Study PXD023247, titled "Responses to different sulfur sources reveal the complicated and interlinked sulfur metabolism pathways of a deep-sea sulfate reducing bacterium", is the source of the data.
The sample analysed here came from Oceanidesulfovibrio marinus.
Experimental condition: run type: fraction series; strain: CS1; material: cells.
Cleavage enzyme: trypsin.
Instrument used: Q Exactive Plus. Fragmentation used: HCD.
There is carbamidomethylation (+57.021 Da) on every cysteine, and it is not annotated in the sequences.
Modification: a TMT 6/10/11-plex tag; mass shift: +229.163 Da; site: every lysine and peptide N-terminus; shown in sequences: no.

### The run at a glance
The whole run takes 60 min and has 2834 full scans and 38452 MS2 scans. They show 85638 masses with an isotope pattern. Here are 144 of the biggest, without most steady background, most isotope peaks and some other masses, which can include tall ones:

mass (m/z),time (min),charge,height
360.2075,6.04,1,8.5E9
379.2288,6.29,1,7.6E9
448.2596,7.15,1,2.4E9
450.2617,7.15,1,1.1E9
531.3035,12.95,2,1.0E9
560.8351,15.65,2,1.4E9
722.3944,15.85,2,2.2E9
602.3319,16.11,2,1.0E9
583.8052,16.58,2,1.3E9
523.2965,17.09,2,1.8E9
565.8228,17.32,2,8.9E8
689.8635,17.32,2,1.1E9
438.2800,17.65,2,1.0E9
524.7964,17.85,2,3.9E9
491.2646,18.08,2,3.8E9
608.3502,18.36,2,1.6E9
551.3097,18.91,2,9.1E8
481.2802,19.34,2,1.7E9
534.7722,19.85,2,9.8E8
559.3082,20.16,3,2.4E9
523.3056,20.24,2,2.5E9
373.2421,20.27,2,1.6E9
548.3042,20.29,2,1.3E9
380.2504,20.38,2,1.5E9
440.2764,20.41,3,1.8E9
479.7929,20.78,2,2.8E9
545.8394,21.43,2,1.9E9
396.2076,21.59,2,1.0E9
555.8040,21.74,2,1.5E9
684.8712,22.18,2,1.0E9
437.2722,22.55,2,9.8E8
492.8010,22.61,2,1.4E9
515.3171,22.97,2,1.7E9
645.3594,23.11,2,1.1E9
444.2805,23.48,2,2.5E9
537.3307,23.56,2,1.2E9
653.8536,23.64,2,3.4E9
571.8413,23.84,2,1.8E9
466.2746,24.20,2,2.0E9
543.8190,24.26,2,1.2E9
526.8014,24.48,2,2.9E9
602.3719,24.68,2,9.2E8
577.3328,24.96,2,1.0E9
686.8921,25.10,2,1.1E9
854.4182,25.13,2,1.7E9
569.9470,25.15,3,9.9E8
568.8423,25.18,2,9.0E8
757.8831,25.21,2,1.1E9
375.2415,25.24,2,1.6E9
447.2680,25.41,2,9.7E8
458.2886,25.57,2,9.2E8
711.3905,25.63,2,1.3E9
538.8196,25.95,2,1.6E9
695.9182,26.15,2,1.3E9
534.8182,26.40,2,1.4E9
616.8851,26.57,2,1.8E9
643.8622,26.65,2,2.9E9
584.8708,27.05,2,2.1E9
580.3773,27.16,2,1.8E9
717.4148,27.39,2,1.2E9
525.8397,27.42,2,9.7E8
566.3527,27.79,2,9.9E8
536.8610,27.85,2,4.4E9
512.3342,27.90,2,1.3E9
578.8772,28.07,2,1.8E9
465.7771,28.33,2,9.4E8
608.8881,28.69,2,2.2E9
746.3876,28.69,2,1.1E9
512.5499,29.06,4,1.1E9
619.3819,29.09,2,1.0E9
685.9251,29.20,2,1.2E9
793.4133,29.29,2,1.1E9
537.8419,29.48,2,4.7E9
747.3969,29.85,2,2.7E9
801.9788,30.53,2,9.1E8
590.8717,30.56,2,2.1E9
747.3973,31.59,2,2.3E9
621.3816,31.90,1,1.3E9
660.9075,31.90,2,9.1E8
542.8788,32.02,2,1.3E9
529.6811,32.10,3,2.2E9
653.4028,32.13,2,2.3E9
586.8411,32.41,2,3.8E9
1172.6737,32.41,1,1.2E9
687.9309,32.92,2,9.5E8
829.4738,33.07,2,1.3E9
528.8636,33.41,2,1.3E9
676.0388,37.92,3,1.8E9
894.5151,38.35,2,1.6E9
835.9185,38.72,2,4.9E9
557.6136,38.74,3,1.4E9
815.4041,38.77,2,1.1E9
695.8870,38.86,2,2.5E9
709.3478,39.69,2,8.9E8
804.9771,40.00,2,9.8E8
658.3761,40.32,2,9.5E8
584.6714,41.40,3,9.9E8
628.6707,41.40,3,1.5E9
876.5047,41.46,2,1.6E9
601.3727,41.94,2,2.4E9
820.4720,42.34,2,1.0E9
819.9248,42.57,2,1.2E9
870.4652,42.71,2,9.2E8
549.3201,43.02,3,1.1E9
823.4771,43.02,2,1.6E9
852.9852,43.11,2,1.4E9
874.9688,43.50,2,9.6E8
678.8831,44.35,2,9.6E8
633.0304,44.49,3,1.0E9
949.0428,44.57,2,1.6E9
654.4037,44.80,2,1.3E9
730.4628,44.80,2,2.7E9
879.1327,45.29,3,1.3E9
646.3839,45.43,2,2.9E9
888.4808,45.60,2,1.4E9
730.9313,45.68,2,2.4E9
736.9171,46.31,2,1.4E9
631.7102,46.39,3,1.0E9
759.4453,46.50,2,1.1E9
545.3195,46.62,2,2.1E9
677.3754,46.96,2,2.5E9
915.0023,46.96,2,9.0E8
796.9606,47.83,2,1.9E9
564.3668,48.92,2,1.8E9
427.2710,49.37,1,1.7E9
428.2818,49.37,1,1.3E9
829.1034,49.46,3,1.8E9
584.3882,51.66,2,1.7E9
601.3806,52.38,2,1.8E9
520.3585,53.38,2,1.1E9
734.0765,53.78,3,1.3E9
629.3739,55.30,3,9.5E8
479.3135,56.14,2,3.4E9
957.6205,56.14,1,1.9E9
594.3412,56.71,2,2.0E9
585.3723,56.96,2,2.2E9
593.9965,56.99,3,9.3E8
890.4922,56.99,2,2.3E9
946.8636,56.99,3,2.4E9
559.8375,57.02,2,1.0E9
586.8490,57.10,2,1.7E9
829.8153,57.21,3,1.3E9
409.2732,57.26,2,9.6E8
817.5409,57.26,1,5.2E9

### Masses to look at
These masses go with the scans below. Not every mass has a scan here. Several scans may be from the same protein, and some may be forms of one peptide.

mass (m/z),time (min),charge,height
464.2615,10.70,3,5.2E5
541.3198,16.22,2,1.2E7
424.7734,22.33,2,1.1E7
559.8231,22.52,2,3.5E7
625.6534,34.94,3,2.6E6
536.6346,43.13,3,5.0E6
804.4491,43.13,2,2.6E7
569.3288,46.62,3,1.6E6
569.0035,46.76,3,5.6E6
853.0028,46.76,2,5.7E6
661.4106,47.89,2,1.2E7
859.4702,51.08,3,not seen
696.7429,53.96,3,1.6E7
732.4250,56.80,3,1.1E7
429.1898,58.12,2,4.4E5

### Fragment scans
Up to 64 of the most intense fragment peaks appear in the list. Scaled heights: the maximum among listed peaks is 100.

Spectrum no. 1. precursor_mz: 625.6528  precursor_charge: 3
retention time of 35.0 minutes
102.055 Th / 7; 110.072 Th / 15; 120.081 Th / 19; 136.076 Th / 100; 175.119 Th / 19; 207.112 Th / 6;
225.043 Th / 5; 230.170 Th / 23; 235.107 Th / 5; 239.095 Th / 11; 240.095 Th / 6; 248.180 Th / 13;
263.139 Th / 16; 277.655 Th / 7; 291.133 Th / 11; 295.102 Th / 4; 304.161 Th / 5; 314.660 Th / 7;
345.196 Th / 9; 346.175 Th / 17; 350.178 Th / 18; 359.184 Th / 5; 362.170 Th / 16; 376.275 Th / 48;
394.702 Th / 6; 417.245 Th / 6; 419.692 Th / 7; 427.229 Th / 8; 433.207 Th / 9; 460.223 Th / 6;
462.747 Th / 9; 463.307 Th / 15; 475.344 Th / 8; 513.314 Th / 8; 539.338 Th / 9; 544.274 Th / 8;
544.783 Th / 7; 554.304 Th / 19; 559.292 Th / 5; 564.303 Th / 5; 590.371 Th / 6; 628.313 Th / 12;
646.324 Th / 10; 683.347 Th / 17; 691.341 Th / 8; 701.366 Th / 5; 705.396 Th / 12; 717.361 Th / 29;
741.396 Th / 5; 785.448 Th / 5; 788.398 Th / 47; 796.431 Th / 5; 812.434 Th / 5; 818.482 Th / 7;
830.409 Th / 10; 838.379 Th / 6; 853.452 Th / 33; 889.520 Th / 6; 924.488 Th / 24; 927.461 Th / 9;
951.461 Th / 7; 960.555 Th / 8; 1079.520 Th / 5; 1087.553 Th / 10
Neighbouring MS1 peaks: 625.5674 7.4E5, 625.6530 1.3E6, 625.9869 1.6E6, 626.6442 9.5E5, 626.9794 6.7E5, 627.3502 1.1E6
Assignments: 175.12 [y1], 304.16 [y2], 417.25 [y3], 554.30 [y4], 277.66 [y4^2], 683.35 [y5], 796.43 [y6], 853.45 [y7], 427.23 [y7^2], 924.49 [y8], 462.75 [y8^2], 1087.55 [y9], 544.27 [y9^2], 345.20 [b1], 460.22 [b2], 559.29 [b3], 646.32 [b4], 717.36 [b5], 788.40 [b6], 951.46 [b7], 1079.52 [b9], 628.31 [b4-H2O], 207.11 [int(AY-CO)], 235.11 [int(AY)], 102.06 [imm E], 110.07 [imm H], 136.08 [imm Y], 230.17 [intact tag]
Best match: N[Deamidated]DVSAAYAGIEHLER, probability 0.99
Source protein: Iron-containing alcohol dehydrogenase (E8L03_11985, A0ABX6NHB5)

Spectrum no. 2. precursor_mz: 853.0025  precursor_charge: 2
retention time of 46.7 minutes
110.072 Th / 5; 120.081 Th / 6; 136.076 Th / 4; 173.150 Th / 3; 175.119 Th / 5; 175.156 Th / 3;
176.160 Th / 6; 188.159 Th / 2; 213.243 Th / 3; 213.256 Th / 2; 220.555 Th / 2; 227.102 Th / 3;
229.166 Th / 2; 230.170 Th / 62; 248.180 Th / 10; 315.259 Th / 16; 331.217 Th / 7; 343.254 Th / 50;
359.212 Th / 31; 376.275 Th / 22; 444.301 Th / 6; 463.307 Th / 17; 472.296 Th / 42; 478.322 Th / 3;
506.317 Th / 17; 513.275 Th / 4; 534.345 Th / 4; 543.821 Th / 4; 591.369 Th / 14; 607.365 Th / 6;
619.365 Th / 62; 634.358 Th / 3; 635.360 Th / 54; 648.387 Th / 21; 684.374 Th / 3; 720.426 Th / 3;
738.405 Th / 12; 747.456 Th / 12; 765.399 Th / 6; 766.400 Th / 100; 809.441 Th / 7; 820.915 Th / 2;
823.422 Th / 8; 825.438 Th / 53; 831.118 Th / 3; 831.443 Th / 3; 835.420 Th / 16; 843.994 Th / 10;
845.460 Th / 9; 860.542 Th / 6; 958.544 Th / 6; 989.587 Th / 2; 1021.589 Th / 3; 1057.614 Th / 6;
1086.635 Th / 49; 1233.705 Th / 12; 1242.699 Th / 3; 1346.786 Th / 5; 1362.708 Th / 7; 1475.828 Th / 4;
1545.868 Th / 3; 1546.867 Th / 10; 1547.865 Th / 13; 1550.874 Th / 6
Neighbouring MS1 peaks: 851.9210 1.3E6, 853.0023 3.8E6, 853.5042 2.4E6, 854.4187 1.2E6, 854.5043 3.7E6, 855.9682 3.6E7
Assignments: 376.28 [y1], 463.31 [y2], 591.37 [y3], 648.39 [y4], 747.46 [y5], 860.54 [y6], 989.59 [y7], 1086.64 [y8], 543.82 [y8^2], 1233.71 [y9], 1346.79 [y10], 359.21 [b1], 472.30 [b2], 619.37 [b3], 845.46 [b5], 958.54 [b6], 1057.61 [b7], 1242.70 [b9], 331.22 [a1], 444.30 [a2], 843.99 [precursor-H2O^2], 227.10 [int(PE)], 120.08 [imm F], 230.17 [intact tag]
Best match: ELFPEIVGQSK, probability 0.99
Source protein: HAMP domain-containing protein (DQK91_13425, A0A6P1ZG45)

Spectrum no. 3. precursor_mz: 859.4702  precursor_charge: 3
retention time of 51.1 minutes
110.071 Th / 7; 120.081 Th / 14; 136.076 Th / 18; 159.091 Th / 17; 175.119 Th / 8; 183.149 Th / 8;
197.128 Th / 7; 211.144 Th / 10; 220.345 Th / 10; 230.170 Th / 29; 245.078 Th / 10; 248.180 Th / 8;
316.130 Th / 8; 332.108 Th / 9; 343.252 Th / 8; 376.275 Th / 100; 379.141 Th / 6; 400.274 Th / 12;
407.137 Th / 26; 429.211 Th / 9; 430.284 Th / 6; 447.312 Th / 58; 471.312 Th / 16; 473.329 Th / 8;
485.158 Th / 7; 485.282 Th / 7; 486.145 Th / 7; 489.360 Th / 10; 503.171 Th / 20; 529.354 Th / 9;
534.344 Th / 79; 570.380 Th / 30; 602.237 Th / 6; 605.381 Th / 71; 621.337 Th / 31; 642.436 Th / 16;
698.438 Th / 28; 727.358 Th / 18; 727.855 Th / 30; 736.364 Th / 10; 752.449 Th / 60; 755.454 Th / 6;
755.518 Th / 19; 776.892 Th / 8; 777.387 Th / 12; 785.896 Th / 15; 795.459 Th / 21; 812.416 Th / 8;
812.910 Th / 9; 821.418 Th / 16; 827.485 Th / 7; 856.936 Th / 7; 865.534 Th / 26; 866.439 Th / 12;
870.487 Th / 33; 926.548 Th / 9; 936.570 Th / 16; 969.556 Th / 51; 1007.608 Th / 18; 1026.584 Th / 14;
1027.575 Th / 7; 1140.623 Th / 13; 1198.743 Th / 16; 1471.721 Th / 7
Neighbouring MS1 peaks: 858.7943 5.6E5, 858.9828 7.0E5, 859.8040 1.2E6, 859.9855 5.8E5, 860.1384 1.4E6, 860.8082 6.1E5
Assignments: no assignments
Best match: unidentified

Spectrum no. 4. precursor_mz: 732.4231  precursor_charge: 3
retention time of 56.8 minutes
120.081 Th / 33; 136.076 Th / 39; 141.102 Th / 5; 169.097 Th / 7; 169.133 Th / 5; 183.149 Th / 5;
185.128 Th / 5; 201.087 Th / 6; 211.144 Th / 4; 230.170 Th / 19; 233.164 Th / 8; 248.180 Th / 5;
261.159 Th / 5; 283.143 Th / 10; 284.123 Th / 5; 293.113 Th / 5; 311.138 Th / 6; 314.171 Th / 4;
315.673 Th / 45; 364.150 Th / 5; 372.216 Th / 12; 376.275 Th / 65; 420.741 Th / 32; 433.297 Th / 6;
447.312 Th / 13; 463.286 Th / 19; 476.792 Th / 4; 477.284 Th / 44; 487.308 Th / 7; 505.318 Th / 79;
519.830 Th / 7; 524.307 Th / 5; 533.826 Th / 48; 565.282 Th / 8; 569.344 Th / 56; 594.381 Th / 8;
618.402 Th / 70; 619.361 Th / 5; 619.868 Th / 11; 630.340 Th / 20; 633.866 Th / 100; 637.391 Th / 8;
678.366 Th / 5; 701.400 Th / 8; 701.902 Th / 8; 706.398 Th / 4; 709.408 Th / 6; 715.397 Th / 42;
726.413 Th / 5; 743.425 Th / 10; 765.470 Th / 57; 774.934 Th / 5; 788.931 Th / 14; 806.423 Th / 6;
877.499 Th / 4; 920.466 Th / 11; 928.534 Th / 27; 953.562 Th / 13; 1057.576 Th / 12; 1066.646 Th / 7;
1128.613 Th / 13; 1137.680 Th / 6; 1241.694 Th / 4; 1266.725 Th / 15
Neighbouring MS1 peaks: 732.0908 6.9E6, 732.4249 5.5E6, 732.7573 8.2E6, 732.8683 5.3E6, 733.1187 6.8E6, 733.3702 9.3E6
Assignments: 376.28 [y1], 505.32 [y2], 618.40 [y3], 765.47 [y4], 928.53 [y5], 1057.58 [y6], 1128.61 [y7], 1241.69 [y8], 726.41 [y10^2], 630.34 [b3], 315.67 [b3^2], 743.43 [b4], 372.22 [b4^2], 420.74 [b5^2], 953.56 [b6], 477.28 [b6^2], 1066.65 [b7], 533.83 [b7^2], 1137.68 [b8], 569.34 [b8^2], 1266.73 [b9], 633.87 [b9^2], 715.40 [b10^2], 788.93 [b11^2], 487.31 [y2-H2O], 706.40 [b10-H2O^2], 183.15 [int(IP-CO)], 185.13 [int(LA)], 201.09 [int(AE)], 211.14 [int(IP)], 233.16 [int(FL-CO)], 261.16 [int(FL)], 283.14 [int(YF-CO)], 293.11 [int(EY)], 311.14 [int(YF)], 314.17 [int(LAE)], 364.15 [int(AEY)], 524.31 [int(PILAE)], 120.08 [imm F], 136.08 [imm Y], 230.17 [intact tag]
Best match: REDIPILAEYFLEK as its M+1 isotope, probability 0.99
Source protein: HAMP domain-containing protein (DQK91_13425, A0A6P1ZG45)

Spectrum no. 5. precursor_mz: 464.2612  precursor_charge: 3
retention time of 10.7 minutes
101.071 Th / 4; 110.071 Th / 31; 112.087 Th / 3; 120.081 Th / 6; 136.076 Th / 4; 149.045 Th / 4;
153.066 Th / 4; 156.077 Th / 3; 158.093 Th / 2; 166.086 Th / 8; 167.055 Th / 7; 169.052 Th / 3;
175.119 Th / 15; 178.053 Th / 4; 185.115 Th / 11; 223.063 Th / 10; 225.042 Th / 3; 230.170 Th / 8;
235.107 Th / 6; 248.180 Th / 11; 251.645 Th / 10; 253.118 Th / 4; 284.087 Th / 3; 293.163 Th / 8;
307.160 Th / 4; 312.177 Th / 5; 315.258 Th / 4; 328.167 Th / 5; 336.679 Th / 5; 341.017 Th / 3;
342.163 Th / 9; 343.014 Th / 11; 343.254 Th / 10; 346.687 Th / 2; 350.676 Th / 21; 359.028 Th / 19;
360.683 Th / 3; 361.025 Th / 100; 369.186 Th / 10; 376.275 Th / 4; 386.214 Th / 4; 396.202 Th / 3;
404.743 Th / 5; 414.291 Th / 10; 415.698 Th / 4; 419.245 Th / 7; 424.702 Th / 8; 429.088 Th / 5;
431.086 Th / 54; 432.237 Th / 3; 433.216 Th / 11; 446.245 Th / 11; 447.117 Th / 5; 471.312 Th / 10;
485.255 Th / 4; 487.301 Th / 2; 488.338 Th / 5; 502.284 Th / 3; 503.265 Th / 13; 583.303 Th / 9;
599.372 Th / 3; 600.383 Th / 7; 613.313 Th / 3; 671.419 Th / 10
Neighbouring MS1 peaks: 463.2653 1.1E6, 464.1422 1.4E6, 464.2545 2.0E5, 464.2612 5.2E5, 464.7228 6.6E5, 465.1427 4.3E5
Assignments: 175.12 [y1], 487.30 [y4], 600.38 [y5], 671.42 [y6], 404.74 [y7^2], 446.25 [b2], 583.30 [b3], 360.68 [b4^2], 396.20 [b5^2], 158.09 [y1-NH3], 101.07 [imm Q], 110.07 [imm H], 112.09 [imm R-NH3], 230.17 [intact tag]
Best match: TDHHALQAIR, probability 0.60
Source protein: Iron-containing alcohol dehydrogenase (E8L03_11985, A0ABX6NHB5), if the peptide is right

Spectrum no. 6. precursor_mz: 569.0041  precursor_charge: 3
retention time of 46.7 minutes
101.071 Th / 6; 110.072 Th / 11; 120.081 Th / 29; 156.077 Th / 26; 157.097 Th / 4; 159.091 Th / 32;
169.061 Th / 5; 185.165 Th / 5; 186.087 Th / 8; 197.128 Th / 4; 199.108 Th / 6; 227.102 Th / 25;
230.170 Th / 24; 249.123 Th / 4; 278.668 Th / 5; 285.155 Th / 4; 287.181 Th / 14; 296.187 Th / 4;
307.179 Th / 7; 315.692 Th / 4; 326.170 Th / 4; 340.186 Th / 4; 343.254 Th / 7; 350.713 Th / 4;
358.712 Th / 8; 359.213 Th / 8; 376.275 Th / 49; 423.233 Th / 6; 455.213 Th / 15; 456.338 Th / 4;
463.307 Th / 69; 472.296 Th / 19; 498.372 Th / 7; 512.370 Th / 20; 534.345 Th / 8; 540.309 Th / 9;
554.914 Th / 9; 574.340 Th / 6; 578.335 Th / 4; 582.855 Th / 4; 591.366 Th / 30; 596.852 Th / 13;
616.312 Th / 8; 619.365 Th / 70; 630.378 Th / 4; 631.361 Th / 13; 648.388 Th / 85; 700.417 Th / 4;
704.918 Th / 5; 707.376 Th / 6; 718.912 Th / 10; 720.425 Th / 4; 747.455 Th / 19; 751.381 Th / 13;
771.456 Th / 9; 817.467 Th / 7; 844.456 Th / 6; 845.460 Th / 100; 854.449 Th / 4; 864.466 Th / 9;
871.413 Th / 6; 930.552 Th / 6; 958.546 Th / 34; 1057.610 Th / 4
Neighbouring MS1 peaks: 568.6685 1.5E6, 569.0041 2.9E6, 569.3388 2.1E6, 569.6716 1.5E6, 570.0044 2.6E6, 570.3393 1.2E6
The same neutral mass as scan 2, at another charge and at about the same time. The peaks in common include scan 2's b5, b6, b7, y1, y2, y3, y4 and y5.
Assignments: 376.28 [y1], 463.31 [y2], 591.37 [y3], 296.19 [y3^2], 648.39 [y4], 747.46 [y5], 359.21 [b1], 472.30 [b2], 619.37 [b3], 845.46 [b5], 958.55 [b6], 1057.61 [b7], 574.34 [y3-NH3], 287.18 [y3-H2O^2], 630.38 [y4-H2O], 631.36 [y4-NH3], 315.69 [y4-H2O^2], 817.47 [a5], 930.55 [a6], 157.10 [int(VG)], 186.09 [int(GQ)], 199.11 [int(PE-CO)], 227.10 [int(PE)], 285.16 [int(VGQ)], 340.19 [int(PEI)], 101.07 [imm Q], 120.08 [imm F], 230.17 [intact tag]
Best match: ELFPEIVGQSK, probability 0.99
Source protein: HAMP domain-containing protein (DQK91_13425, A0A6P1ZG45)

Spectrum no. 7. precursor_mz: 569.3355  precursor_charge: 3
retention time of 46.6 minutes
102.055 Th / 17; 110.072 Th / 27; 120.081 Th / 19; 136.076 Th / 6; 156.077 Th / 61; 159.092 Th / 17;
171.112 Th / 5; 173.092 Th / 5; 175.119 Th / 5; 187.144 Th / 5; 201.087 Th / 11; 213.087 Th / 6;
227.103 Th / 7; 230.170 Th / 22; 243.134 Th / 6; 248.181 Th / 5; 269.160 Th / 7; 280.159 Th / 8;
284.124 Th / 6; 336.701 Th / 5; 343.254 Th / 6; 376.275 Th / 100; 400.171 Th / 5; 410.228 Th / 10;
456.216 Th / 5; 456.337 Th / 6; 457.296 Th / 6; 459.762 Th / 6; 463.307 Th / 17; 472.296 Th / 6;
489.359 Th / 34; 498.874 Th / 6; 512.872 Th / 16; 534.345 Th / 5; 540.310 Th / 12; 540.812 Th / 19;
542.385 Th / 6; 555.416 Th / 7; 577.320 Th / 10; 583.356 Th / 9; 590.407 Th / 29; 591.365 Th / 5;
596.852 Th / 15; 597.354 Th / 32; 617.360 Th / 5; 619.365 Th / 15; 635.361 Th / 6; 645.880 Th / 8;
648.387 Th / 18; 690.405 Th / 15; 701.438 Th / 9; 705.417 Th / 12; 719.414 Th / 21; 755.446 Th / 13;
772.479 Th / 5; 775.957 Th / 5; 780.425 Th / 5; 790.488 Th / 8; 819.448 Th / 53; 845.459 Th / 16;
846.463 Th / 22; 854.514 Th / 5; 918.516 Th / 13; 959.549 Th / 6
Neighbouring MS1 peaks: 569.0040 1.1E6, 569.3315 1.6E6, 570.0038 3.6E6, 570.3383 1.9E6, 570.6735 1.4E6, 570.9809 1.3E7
Assignments: 376.28 [y1], 463.31 [y2], 591.37 [y3], 648.39 [y4], 617.36 [y9^2], 472.30 [b2], 619.37 [b3], 845.46 [b5], 102.06 [imm E], 120.08 [imm F], 230.17 [intact tag], 846.46 [b5 iso1]
Best match: ELFPEIVGQSK as its M+1 isotope, probability 0.98
Source protein: HAMP domain-containing protein (DQK91_13425, A0A6P1ZG45)

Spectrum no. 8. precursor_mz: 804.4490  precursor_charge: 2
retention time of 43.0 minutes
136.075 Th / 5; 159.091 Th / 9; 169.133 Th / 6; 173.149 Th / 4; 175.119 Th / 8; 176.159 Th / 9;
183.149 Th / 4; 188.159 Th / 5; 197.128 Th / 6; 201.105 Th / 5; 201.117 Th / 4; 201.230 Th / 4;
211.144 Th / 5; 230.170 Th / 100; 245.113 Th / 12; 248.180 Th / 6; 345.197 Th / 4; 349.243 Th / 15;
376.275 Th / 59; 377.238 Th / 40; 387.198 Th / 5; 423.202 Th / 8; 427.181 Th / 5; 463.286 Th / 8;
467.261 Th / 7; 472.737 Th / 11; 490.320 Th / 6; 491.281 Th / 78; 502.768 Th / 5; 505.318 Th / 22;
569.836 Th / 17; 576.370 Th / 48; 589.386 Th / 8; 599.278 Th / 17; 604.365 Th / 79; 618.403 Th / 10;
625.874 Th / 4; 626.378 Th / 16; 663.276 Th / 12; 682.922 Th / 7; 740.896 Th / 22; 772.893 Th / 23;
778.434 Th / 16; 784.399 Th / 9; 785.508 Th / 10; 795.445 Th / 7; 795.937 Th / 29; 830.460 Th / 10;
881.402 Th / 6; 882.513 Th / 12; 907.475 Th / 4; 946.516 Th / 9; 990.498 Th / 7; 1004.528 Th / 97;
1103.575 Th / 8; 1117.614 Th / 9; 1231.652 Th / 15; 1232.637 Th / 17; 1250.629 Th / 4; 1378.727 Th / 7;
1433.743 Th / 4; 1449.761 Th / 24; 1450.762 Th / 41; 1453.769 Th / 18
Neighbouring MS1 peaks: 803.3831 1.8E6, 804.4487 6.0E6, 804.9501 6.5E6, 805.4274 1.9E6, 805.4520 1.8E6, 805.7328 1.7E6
Assignments: 376.28 [y1], 505.32 [y2], 618.40 [y3], 778.43 [y4], 907.48 [y5], 1004.53 [y6], 502.77 [y6^2], 1117.61 [y7], 1231.65 [y8], 377.24 [b1], 491.28 [b2], 604.37 [b3], 830.46 [b5], 990.50 [b6], 1103.58 [b7], 349.24 [a1], 463.29 [a2], 576.37 [a3], 795.45 [precursor-H2O^2], 795.94 [precursor-NH3^2], 183.15 [int(LP-CO)], 211.14 [int(LP)], 230.17 [intact tag]
Best match: FNLPECIEK, probability 0.99
Source protein: Iron-containing alcohol dehydrogenase (E8L03_11985, A0ABX6NHB5)

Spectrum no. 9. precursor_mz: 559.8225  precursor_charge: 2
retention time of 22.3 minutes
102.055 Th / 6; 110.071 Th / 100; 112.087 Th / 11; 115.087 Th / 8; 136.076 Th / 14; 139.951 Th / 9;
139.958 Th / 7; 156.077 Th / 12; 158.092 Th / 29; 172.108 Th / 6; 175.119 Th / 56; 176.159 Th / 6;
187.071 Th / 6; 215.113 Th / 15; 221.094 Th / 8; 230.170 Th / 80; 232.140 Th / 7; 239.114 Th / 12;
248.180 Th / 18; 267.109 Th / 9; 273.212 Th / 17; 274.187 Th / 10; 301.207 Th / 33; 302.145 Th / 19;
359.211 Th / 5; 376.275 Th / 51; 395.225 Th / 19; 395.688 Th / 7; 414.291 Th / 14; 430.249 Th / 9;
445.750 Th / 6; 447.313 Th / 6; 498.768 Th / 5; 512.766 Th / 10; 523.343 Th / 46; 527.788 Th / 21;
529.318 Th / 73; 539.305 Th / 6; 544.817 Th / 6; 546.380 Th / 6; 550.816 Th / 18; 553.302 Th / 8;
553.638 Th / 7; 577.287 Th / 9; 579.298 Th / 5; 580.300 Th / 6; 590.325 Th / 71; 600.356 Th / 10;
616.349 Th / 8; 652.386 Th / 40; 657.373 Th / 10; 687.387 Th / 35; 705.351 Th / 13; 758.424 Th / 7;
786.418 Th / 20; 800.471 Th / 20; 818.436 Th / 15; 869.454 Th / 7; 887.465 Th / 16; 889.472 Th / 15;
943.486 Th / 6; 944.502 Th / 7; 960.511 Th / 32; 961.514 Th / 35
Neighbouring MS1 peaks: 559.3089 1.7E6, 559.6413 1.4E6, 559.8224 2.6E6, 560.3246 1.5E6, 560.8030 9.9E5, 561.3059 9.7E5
Assignments: 175.12 [y1], 232.14 [y2], 590.33 [y6], 705.35 [y7], 818.44 [y8], 301.21 [b1], 414.29 [b2], 529.32 [b3], 616.35 [b4], 687.39 [b5], 800.47 [b6], 158.09 [y1-NH3], 215.11 [y2-NH3], 302.15 [y3-NH3], 273.21 [a1], 550.82 [precursor-H2O^2], 112.09 [imm R-NH3], 230.17 [intact tag]
Best match: AIDSALSGR, probability 0.99
Source protein: Cobyrinate a,c-diamide synthase (cbiA, A0ABX6NFC0)

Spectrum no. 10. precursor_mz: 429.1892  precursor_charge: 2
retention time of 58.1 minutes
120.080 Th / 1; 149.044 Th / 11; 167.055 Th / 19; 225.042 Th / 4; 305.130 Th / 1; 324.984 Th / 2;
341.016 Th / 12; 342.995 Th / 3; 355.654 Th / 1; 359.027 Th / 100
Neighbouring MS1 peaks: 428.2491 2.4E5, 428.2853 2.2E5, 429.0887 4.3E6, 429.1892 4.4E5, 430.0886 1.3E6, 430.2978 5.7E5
Assignments: no assignments
Best match: not identified

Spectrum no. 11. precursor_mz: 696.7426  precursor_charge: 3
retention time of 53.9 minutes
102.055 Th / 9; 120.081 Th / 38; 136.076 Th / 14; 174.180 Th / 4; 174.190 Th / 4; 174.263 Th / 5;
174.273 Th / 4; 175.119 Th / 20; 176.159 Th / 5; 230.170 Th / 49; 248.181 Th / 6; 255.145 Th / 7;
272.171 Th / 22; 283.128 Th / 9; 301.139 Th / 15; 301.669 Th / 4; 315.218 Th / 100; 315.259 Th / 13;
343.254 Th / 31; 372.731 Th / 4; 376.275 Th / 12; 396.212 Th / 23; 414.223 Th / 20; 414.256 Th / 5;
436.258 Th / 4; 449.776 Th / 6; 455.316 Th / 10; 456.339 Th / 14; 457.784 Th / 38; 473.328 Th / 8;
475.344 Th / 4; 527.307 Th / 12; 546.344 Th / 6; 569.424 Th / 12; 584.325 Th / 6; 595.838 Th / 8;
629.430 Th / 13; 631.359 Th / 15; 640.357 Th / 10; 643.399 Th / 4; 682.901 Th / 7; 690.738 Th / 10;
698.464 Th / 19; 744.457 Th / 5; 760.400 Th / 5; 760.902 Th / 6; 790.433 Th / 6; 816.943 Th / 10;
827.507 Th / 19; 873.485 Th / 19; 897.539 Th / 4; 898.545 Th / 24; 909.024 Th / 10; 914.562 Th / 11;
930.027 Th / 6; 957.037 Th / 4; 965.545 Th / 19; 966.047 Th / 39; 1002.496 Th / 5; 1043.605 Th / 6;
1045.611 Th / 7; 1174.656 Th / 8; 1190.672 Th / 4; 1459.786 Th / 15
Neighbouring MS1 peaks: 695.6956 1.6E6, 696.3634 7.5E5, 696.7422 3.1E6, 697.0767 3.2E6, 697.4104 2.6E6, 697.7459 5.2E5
Assignments: 175.12 [y1], 272.17 [y2], 629.43 [y3], 315.22 [y3^2], 744.46 [y4], 372.73 [y4^2], 914.56 [y6], 457.78 [y6^2], 1043.61 [y7], 1190.67 [y8], 595.84 [y8^2], 631.36 [y9^2], 760.40 [y11^2], 816.94 [y12^2], 873.49 [y13^2], 343.25 [b1], 456.34 [b2], 569.42 [b3], 698.46 [b4], 827.51 [b5], 898.55 [b6], 1045.61 [b7], 1174.66 [b8], 1459.79 [b11], 909.02 [b12^2], 255.15 [y2-NH3], 897.54 [y6-NH3], 315.26 [a1], 690.74 [precursor-H2O^3], 455.32 [int(KP)], 643.40 [int(GLDK)], 102.06 [imm E], 120.08 [imm F], 230.17 [intact tag], 760.90 [y11^2 iso1]
Best match: ILLEEAFEGLDKPR, probability 0.99
Source protein: Cobyrinate a,c-diamide synthase (cbiA, A0ABX6NFC0)

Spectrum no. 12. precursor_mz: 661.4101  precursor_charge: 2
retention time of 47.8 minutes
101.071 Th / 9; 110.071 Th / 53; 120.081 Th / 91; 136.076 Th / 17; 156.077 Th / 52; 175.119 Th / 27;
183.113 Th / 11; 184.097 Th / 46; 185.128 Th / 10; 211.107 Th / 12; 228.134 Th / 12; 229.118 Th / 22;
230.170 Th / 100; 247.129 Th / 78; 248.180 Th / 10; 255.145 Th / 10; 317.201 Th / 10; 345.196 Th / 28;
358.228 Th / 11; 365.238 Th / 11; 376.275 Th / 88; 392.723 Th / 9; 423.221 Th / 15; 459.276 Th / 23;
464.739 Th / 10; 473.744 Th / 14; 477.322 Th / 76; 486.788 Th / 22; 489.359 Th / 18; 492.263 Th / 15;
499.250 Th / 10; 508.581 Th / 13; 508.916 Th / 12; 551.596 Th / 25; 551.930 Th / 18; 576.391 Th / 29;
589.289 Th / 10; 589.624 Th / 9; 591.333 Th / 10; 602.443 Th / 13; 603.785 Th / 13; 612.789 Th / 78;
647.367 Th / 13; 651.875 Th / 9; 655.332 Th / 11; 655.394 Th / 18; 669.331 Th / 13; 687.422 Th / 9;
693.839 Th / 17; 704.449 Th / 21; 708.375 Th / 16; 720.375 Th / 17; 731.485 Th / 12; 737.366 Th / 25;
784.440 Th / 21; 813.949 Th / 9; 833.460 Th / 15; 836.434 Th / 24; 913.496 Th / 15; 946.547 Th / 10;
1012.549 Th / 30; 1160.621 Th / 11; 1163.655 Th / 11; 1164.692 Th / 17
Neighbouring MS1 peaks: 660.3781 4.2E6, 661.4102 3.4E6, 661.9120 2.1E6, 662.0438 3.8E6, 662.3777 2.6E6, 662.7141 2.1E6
Assignments: 376.28 [y1], 489.36 [y2], 602.44 [y3], 731.49 [y4], 345.20 [b1], 492.26 [b2], 591.33 [b3], 720.38 [b4], 833.46 [b5], 946.55 [b6], 317.20 [a1], 120.08 [imm F], 230.17 [intact tag]
Best match: DFVELIK, probability 0.99
Source protein: HAMP domain-containing protein (DQK91_13425, A0A6P1ZG45)

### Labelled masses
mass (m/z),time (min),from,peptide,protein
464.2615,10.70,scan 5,TDHHALQAIR (uncertain),"Iron-containing alcohol dehydrogenase (A0ABX6NHB5), if the peptide is right"
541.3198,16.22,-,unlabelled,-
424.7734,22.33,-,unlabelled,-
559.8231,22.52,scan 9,AIDSALSGR,cbiA
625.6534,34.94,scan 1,N[Deamidated]DVSAAYAGIEHLER,Iron-containing alcohol dehydrogenase (A0ABX6NHB5)
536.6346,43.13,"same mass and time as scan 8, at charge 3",FNLPECIEK,Iron-containing alcohol dehydrogenase (A0ABX6NHB5)
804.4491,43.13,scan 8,FNLPECIEK,Iron-containing alcohol dehydrogenase (A0ABX6NHB5)
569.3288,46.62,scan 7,ELFPEIVGQSK as its M+1 isotope,HAMP domain-containing protein (A0A6P1ZG45)
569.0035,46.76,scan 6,ELFPEIVGQSK,HAMP domain-containing protein (A0A6P1ZG45)
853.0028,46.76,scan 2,ELFPEIVGQSK,HAMP domain-containing protein (A0A6P1ZG45)
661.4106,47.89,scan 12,DFVELIK,HAMP domain-containing protein (A0A6P1ZG45)
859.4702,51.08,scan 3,unlabelled,-
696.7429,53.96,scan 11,ILLEEAFEGLDKPR,cbiA
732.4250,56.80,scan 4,REDIPILAEYFLEK as its M+1 isotope,HAMP domain-containing protein (A0A6P1ZG45)
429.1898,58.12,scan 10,unlabelled,-

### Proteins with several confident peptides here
- Scans 1 and 8: 2 peptides of Iron-containing alcohol dehydrogenase (E8L03_11985, A0ABX6NHB5). These scans cover residues 292-300 and 315-329 of its 383 residues. Scan 5 may belong here too.
- Scans 2, 4, 6, 7 and 12: 3 peptides of HAMP domain-containing protein (DQK91_13425, A0A6P1ZG45). These scans cover residues 121-131, 269-275 and 301-314 of its 439 residues.
- Scans 9 and 11: 2 peptides of Cobyrinate a,c-diamide synthase (cbiA, A0ABX6NFC0). These scans cover residues 2-10 and 176-189 of its 511 residues.